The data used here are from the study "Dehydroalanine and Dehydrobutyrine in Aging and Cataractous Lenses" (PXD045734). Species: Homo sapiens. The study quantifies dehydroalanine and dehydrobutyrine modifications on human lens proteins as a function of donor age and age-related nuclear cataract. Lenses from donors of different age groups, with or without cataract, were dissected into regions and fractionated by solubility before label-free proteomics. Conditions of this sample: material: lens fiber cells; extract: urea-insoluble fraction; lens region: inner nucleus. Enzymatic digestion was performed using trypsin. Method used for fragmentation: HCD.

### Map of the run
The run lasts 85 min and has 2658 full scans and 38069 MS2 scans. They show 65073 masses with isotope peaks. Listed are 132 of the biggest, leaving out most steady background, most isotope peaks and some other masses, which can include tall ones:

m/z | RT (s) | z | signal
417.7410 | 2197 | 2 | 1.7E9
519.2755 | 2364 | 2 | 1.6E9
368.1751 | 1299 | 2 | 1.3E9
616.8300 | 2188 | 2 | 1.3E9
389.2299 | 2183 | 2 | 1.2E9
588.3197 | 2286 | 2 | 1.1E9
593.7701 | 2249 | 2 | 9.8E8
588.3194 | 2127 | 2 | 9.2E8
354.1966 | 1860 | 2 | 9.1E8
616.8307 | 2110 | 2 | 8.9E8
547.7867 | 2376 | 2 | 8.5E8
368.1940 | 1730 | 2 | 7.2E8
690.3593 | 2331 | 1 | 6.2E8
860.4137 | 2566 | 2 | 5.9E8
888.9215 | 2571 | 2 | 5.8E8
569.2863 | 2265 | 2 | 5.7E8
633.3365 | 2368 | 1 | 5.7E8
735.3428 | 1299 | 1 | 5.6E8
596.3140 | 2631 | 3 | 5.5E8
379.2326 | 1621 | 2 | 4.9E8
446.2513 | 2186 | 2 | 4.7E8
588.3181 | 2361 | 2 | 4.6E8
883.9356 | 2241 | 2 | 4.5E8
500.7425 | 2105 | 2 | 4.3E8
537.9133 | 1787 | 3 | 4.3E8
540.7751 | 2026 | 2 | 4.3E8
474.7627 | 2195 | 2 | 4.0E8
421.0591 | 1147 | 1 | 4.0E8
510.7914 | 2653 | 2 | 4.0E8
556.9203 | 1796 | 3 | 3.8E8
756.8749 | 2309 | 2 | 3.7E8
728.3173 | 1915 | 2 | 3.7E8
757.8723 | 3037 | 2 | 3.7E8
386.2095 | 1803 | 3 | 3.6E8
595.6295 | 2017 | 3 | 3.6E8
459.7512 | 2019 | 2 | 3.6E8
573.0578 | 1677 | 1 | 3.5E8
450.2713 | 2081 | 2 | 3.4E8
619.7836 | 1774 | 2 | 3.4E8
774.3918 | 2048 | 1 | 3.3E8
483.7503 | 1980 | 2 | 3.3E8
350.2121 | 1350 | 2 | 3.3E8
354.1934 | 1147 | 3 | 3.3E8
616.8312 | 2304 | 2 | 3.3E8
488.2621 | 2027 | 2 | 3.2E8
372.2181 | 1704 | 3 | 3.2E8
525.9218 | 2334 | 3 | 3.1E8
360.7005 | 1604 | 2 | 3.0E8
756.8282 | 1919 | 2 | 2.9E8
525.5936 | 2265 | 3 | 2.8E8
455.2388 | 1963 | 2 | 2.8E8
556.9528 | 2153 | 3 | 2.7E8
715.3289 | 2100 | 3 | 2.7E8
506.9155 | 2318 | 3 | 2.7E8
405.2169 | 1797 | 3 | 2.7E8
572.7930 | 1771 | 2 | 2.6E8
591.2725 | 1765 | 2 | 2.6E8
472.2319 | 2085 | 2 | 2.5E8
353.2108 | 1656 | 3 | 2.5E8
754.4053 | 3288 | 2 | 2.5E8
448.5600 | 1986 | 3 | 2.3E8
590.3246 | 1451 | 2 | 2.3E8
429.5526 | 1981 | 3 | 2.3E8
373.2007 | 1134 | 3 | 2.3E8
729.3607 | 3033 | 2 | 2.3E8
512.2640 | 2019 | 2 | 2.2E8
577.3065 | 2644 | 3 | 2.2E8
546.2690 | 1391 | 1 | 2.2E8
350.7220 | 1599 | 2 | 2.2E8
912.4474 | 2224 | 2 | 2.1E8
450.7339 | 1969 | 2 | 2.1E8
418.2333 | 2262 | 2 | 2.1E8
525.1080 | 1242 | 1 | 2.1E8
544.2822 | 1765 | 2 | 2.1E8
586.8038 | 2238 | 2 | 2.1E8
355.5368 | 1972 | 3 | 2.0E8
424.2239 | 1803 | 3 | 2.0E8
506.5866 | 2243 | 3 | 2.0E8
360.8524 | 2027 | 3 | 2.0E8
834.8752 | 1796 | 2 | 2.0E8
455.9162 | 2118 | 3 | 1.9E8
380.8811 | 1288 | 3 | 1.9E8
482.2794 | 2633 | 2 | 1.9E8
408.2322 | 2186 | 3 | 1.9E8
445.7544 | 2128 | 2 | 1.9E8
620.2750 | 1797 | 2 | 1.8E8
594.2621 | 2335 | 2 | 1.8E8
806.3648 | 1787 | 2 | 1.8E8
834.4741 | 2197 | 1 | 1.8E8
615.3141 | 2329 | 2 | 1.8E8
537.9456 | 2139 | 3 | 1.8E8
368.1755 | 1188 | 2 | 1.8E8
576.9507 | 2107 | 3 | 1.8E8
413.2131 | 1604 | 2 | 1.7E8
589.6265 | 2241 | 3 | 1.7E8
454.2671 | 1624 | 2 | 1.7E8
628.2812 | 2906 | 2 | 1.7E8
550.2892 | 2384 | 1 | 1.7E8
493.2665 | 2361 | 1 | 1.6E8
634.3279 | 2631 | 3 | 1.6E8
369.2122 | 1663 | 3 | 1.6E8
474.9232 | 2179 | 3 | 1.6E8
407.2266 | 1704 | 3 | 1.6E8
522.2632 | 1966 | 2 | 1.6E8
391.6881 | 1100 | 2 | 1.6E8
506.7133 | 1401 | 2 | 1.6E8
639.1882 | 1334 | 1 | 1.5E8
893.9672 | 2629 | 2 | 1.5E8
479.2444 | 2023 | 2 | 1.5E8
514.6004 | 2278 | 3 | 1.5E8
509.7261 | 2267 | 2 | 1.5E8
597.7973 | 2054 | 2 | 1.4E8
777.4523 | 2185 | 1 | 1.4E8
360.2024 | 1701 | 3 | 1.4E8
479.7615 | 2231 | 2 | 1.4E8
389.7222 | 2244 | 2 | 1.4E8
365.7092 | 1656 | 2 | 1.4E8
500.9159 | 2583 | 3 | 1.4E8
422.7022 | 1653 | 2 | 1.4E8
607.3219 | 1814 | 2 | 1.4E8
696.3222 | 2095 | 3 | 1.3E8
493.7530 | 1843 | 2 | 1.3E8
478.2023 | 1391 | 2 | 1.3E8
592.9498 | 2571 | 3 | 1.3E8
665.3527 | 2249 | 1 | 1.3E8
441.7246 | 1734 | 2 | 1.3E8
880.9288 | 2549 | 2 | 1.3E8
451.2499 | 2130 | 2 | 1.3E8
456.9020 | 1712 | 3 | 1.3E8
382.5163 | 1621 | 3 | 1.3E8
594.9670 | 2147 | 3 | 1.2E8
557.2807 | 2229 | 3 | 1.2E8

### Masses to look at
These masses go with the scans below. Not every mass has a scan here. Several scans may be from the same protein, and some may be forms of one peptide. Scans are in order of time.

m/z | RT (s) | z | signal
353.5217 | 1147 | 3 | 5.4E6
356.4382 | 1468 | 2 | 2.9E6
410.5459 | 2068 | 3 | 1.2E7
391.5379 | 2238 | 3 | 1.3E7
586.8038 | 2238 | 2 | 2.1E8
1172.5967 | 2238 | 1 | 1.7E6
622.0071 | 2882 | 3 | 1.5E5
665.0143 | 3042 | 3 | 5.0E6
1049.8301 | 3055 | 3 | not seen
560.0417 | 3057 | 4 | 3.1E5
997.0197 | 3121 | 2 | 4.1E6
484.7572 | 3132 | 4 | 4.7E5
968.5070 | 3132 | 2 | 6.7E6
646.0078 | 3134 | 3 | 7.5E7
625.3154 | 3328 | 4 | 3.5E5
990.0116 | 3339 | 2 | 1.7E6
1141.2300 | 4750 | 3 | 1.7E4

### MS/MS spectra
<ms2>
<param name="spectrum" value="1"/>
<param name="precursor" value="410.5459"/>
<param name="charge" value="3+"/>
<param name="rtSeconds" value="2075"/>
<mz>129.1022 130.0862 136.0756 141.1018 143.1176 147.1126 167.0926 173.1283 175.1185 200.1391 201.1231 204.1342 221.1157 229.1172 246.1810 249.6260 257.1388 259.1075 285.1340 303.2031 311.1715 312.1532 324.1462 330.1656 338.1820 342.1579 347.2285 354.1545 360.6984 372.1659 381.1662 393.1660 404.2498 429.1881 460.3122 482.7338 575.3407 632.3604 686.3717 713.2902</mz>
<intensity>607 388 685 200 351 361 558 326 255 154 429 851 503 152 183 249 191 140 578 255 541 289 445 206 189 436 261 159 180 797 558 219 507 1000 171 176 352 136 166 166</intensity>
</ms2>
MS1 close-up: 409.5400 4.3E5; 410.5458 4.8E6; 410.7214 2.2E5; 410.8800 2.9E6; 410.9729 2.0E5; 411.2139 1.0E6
Marked peaks: 129.1022 [y1-H2O+], 130.0862 [y1-NH3+], 147.1126 [y1+], 167.0926 [a1+], 246.1810 [y2+], 312.1532 [internal DLT-H2O], 324.1462 [b2-H2O+], 330.1656 [internal DLT], 342.1579 [b2+], 347.2285 [y3+], 429.1881 [b3+], 460.3122 [y4+], 575.3407 [y5+], 686.3717 [y6-H2O+]
Sequence: [+57.0215]-HFSPEDLTVK, probability 60%; or H[+57.0215]FSPEDLTVK, probability 10%; or something unlisted, probability 30%
The doubt is over which residue is modified.

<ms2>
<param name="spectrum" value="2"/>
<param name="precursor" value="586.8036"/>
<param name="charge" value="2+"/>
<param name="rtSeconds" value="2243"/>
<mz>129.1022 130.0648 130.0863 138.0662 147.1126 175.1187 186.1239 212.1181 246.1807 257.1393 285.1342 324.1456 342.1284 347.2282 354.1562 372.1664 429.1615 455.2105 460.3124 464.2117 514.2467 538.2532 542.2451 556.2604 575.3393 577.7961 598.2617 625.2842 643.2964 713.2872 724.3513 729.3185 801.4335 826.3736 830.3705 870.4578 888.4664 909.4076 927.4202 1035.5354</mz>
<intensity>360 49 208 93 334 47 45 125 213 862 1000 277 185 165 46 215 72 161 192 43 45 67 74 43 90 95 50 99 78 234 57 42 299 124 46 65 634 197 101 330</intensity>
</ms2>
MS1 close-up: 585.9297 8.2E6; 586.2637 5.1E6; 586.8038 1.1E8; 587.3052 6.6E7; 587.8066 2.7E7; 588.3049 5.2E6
Marked peaks: 129.1022 [y1-H2O+], 130.0863 [y1-NH3+], 147.1126 [y1+], 246.1807 [y2+], 257.1393 [a2+], 285.1342 [b2+], 342.1284 [internal PED], 347.2282 [y3+], 354.1562 [b3-H2O+], 372.1664 [b3+], 429.1615 [internal SPED], 455.2105 [b8-H2O++], 460.3124 [y4+], 464.2117 [b8++], 556.2604 [internal PEDLT], 575.3393 [y5+], 577.7961 [p-H2O++], 598.2617 [b5+], 713.2872 [b6+], 801.4335 [y7+], 826.3736 [b7+], 870.4578 [y8-H2O+], 888.4664 [y8+], 909.4076 [b8-H2O+], 927.4202 [b8+], 1035.5354 [y9+]
Sequence: HFSPEDLTVK, probability 99%

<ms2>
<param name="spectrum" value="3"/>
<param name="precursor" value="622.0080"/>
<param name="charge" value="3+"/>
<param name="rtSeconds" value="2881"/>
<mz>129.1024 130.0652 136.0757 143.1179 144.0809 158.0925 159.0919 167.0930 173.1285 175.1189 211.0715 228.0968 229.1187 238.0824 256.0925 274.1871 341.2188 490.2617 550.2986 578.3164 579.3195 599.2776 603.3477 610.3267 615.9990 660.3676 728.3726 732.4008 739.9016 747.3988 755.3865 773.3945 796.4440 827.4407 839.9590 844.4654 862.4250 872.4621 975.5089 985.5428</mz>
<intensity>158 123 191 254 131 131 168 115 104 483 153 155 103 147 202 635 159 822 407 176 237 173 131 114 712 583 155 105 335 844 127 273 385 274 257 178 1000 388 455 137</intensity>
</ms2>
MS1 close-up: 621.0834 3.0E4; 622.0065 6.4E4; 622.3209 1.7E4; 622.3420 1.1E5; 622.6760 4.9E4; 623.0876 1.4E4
Marked peaks: 158.0925 [a1+], 175.1189 [y1+], 229.1187 [internal LD], 256.0925 [b2-NH3+], 274.1871 [y2+], 490.2617 [y4+], 550.2986 [b9-H2O++], 603.3477 [y5+], 615.9990 [p-H2O+++], 660.3676 [y6+], 739.9016 [y13++], 747.3988 [y7+], 773.3945 [b6-NH3+], 796.4440 [y14++], 839.9590 [y15++], 862.4250 [y8+], 872.4621 [b7-NH3+], 975.5089 [y9+], 985.5428 [b8-NH3+]
Sequence: [+57.0215]-QSLFRTVLDSGISEVR, probability 55%; or something unlisted, probability 45%

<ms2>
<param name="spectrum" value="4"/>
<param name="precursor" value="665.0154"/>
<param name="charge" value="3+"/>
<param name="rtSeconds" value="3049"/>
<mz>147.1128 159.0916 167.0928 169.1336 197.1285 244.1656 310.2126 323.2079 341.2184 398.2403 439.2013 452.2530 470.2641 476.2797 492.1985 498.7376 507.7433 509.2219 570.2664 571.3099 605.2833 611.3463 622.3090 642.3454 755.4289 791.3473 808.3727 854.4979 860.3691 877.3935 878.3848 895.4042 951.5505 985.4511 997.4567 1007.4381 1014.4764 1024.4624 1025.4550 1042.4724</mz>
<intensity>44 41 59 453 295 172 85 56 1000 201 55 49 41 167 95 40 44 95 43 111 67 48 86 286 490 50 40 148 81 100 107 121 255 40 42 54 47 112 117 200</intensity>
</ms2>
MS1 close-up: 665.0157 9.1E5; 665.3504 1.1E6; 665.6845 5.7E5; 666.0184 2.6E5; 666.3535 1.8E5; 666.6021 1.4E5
Marked peaks: 147.1128 [y1+], 159.0916 [immonium W], 169.1336 [internal PV-CO], 197.1285 [internal PV], 244.1656 [y2+], 310.2126 [internal PVL], 323.2079 [y3-H2O+], 341.2184 [y3+], 439.2013 [b7-H2O++], 452.2530 [y4-H2O+], 470.2641 [y4+], 476.2797 [y9++], 492.1985 [b3-NH3+], 509.2219 [b3+], 570.2664 [b9++], 571.3099 [y5+], 605.2833 [b4-NH3+], 622.3090 [b4+], 642.3454 [y6+], 755.4289 [y7+], 791.3473 [b6-NH3+], 808.3727 [b6+], 854.4979 [y8+], 877.3935 [b7-H2O+], 878.3848 [b7-NH3+], 895.4042 [b7+], 951.5505 [y9+], 1014.4764 [a8+], 1024.4624 [b8-H2O+], 1025.4550 [b8-NH3+], 1042.4724 [b8+]
Sequence: QWH[+57.0215]LEGSFPVLATEPPK, probability 50%; or [+57.0215]-QWHLEGSFPVLATEPPK, probability 20%; or something unlisted, probability 30%
The doubt is over which residue is modified.

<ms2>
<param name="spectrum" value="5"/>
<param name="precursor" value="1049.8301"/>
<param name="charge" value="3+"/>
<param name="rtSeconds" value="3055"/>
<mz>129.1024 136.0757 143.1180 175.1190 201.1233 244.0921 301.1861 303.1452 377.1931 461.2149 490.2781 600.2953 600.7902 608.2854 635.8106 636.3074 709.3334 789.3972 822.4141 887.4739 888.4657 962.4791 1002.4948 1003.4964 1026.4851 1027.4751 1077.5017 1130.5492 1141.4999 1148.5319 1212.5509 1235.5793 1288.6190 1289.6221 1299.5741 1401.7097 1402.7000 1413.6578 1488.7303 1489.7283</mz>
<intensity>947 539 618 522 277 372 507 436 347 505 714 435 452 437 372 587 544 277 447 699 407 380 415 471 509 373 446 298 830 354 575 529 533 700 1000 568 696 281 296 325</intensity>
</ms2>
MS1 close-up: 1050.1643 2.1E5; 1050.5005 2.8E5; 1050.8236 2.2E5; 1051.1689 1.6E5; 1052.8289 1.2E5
Marked peaks: 129.1024 [y1-H2O+], 136.0757 [immonium Y], 201.1233 [internal LS], 244.0921 [internal DQ], 301.1861 [y3+], 377.1931 [b2+], 461.2149 [y4+], 490.2781 [b3+], 600.2953 [b10-H2O++], 600.7902 [b10-NH3++], 608.2854 [y5+], 635.8106 [b11-H2O++], 636.3074 [b11-NH3++], 709.3334 [y6+], 822.4141 [y7+], 887.4739 [b7+], 962.4791 [y9-CH4SO+], 1002.4948 [b8+], 1003.4964 [b8+ M+1], 1026.4851 [y9+], 1077.5017 [y10-CH4SO+], 1130.5492 [b9+], 1141.4999 [y10+], 1148.5319 [y11-CH4SO+], 1212.5509 [y11+], 1288.6190 [b11+], 1289.6221 [b11+ M+1], 1299.5741 [y12+], 1401.7097 [b12+], 1488.7303 [b13+], 1489.7283 [b13+ M+1]
Sequence: [+57.0215]-YRLPSNVDQSALSC[+57.0215]SLSADGM[+15.9949]LTFC[+57.0215]GPK, probability 50%; or something unlisted, probability 50%

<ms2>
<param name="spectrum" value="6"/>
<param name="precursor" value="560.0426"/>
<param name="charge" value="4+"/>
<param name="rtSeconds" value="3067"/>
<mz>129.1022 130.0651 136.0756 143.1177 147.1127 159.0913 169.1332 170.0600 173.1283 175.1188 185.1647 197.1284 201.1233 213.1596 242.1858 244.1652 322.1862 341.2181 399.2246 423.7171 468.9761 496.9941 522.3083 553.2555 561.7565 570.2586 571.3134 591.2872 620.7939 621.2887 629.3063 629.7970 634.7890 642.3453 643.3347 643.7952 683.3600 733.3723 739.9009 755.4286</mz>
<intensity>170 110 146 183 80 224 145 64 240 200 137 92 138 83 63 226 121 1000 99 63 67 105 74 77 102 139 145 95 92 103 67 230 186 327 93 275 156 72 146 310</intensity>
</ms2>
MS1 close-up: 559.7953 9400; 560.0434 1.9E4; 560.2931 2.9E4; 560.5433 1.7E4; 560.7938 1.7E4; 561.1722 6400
Marked peaks: 129.1022 [y1-H2O+], 147.1127 [y1+], 159.0913 [immonium W], 169.1332 [internal PV-CO], 185.1647 [internal VL-CO], 197.1284 [internal PV], 213.1596 [internal VL], 244.1652 [y2+], 341.2181 [y3+], 570.2586 [b9++], 571.3134 [y5+], 634.7890 [b10-H2O++], 642.3453 [y6+], 643.7952 [b10++], 755.4286 [y7+]
Sequence: DK[+58.0055]QWHLEGSFPVLATEPPK, probability 35%; or something unlisted, probability 65%

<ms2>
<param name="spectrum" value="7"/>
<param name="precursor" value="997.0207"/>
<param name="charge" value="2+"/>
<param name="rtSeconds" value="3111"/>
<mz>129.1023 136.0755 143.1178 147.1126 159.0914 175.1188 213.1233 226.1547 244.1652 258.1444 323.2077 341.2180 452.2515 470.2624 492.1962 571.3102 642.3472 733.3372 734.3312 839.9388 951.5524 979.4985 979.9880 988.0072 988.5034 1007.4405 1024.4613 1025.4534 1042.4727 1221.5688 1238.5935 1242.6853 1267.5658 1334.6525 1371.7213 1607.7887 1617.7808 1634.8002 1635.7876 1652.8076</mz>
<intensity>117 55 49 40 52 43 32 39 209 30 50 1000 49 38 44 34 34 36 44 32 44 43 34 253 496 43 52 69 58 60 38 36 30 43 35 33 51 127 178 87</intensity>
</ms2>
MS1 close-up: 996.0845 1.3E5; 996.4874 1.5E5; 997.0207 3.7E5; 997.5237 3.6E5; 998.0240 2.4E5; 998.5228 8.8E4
Marked peaks: 129.1023 [y1-H2O+], 147.1126 [y1+], 159.0914 [immonium W], 226.1547 [y2-H2O+], 244.1652 [y2+], 323.2077 [y3-H2O+], 341.2180 [y3+], 452.2515 [y4-H2O+], 470.2624 [y4+], 492.1962 [b3-NH3+], 571.3102 [y5+], 642.3472 [y6+], 733.3372 [b5-H2O+], 734.3312 [b5-NH3+], 839.9388 [y15++], 951.5524 [y9+], 988.0072 [p-H2O++], 988.5034 [p-NH3++], 1024.4613 [b8-H2O+], 1025.4534 [b8-NH3+], 1042.4727 [b8+], 1221.5688 [b10-NH3+], 1238.5935 [b10+], 1242.6853 [y12+], 1334.6525 [b11-NH3+], 1371.7213 [y13+], 1634.8002 [b14-H2O+], 1635.7876 [b14-NH3+], 1652.8076 [b14+]
Sequence: QWH[+57.0215]LEGSFPVLATEPPK, probability 70%; or something unlisted, probability 30%

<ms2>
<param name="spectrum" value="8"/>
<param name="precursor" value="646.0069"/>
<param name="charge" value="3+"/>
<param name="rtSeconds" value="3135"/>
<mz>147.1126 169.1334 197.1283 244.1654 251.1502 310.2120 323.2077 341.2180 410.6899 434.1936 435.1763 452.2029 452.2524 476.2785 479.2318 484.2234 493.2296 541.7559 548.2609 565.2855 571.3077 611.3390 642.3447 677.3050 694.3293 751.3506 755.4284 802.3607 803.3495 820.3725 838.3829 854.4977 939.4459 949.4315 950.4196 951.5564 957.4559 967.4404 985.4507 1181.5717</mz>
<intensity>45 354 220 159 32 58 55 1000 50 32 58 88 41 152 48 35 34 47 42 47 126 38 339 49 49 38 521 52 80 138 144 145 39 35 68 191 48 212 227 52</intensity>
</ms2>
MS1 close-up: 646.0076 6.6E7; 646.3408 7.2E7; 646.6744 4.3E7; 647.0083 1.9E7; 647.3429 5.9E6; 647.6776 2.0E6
Marked peaks: 147.1126 [y1+], 169.1334 [internal PV-CO], 197.1283 [internal PV], 244.1654 [y2+], 251.1502 [internal HL], 310.2120 [internal PVL], 323.2077 [y3-H2O+], 341.2180 [y3+], 410.6899 [b7-H2O++], 434.1936 [b3-H2O+], 435.1763 [b3-NH3+], 452.2029 [b3+], 452.2524 [y4-H2O+], 476.2785 [y9++], 484.2234 [b8-H2O++], 493.2296 [b8++], 541.7559 [b9++], 548.2609 [b4-NH3+], 565.2855 [b4+], 571.3077 [y5+], 611.3390 [internal PVLATE], 642.3447 [y6+], 677.3050 [b5-NH3+], 694.3293 [b5+], 751.3506 [b6+], 755.4284 [y7+], 820.3725 [b7-H2O+], 838.3829 [b7+], 854.4977 [y8+], 951.5564 [y9+], 957.4559 [a8+], 967.4404 [b8-H2O+], 985.4507 [b8+], 1181.5717 [b10+]
Sequence: QWHLEGSFPVLATEPPK, probability 99%

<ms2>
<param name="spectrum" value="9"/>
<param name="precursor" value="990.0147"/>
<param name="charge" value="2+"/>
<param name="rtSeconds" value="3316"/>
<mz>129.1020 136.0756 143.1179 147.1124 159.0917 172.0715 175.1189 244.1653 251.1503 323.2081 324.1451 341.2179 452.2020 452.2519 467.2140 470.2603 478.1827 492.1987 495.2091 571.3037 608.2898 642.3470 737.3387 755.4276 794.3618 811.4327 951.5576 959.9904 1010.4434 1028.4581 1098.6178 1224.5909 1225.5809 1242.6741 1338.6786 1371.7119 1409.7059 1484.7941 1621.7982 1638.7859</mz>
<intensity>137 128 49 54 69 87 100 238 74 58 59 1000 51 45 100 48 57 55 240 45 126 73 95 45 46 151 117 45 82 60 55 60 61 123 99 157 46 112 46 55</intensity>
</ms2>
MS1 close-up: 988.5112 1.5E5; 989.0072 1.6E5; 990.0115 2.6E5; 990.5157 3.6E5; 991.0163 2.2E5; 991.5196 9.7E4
Against scan 8, the neutral mass is about 43.02 Da heavier. The peaks in common include scan 8's y1+, y2+, y3+, y5+, y6+, y7+ and y9+. Moved by the same mass: that scan's b3+ to 495.2091, b4+ to 608.2898, b5+ to 737.3387, b6+ to 794.3618, b8+ to 1028.4581.
Marked peaks: 129.1020 [y1-H2O+], 147.1124 [y1+], 159.0917 [immonium W], 172.0715 [b1+], 244.1653 [y2+], 251.1503 [internal HL], 323.2081 [y3-H2O+], 324.1451 [internal WH], 341.2179 [y3+], 452.2519 [y4-H2O+], 467.2140 [a3+], 470.2603 [y4+], 478.1827 [b3-NH3+], 495.2091 [b3+], 571.3037 [y5+], 608.2898 [b4+], 642.3470 [y6+], 737.3387 [b5+], 755.4276 [y7+], 794.3618 [b6+], 811.4327 [y15++], 951.5576 [y9+], 1010.4434 [b8-H2O+], 1028.4581 [b8+], 1098.6178 [y10+], 1224.5909 [b10+], 1242.6741 [y12+], 1371.7119 [y13+], 1484.7941 [y14+], 1638.7859 [b14+]
Sequence: [+43.0058]-QWHLEGSFPVLATEPPK, probability 90%

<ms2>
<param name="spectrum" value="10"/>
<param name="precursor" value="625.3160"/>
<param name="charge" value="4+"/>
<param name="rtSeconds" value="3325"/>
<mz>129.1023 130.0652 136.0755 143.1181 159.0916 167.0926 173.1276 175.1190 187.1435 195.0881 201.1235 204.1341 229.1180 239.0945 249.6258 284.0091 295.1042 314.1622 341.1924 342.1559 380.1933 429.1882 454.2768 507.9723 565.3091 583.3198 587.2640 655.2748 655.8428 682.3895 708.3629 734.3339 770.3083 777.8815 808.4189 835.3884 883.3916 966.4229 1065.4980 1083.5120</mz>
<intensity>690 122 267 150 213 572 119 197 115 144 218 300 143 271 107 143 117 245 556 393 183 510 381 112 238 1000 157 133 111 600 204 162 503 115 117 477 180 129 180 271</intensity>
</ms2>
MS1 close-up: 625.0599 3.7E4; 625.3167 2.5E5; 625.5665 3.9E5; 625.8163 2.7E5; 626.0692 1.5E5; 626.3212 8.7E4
Marked peaks: 129.1023 [y1-H2O+], 204.1341 [y2+], 341.1924 [y3+], 380.1933 [internal EIH], 454.2768 [y4+], 565.3091 [y5-H2O+], 583.3198 [y5+], 682.3895 [y6+], 777.8815 [b13++], 835.3884 [b14++]
Sequence: HFSPEDLTVK[+58.0055]VQDDFVEIHGK, probability 30%; or something unlisted, probability 70%

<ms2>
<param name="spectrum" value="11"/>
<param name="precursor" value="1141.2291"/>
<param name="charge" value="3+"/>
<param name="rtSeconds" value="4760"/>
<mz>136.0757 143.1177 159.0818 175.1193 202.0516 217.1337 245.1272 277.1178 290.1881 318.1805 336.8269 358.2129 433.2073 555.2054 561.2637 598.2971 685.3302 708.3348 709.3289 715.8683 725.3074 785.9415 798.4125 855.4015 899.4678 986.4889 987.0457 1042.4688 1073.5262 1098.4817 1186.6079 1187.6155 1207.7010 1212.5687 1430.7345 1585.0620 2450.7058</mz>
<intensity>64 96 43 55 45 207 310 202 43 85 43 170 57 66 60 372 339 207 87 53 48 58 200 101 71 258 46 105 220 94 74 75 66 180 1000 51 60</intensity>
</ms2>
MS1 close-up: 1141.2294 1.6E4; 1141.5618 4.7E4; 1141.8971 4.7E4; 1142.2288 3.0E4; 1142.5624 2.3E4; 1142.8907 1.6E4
Marked peaks: 136.0757 [immonium Y], 143.1177 [a1+], 175.1193 [y1+], 217.1337 [internal PF-CO], 245.1272 [internal PF], 277.1178 [internal FE], 290.1881 [a2+], 318.1805 [b2+], 358.2129 [internal LPF], 433.2073 [b3+], 555.2054 [internal FEYD], 561.2637 [b4+], 598.2971 [y4+], 685.3302 [y5+], 708.3348 [b5+], 715.8683 [y12++], 798.4125 [y6+], 855.4015 [b6+], 899.4678 [y7+], 986.4889 [y8+], 1073.5262 [y9+], 1098.4817 [b9+], 1186.6079 [y10+], 1187.6155 [y10+ M+1], 1430.7345 [y12+]
Sequence: [+57.0215]-LFDQFFGEGLFEYDLLPFLSSTISPYYR, probability 75%; or something unlisted, probability 25%

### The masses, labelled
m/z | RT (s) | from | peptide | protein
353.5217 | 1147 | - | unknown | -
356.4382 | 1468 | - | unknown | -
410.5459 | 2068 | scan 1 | [+57.0215]-HFSPEDLTVK (uncertain) | CRYAA, if the peptide is right
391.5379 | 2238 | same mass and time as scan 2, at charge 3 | HFSPEDLTVK | CRYAA
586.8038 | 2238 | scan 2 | HFSPEDLTVK | CRYAA
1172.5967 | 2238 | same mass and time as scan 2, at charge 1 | HFSPEDLTVK | CRYAA
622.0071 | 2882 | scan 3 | [+57.0215]-QSLFRTVLDSGISEVR (uncertain) | CRYAA, if the peptide is right
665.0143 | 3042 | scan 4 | QWH[+57.0215]LEGSFPVLATEPPK (only a guess) | CRYBB1, if the peptide is right
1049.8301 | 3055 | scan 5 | [+57.0215]-YRLPSNVDQSALSC[+57.0215]SLSADGM[+15.9949]LTFC[+57.0215]GPK (only a guess) | CRYAA, if the peptide is right
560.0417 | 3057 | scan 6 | DK[+58.0055]QWHLEGSFPVLATEPPK (only a guess) | CRYBB1, if the peptide is right
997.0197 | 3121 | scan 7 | QWH[+57.0215]LEGSFPVLATEPPK (uncertain) | CRYBB1, if the peptide is right
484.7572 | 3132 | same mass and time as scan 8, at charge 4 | QWHLEGSFPVLATEPPK | CRYBB1
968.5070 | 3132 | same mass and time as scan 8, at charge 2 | QWHLEGSFPVLATEPPK | CRYBB1
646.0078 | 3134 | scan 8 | QWHLEGSFPVLATEPPK | CRYBB1
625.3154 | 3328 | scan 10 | HFSPEDLTVK[+58.0055]VQDDFVEIHGK (only a guess) | CRYAA, if the peptide is right
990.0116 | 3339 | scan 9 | [+43.0058]-QWHLEGSFPVLATEPPK | CRYBB1
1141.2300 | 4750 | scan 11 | [+57.0215]-LFDQFFGEGLFEYDLLPFLSSTISPYYR (uncertain) | CRYAA, if the peptide is right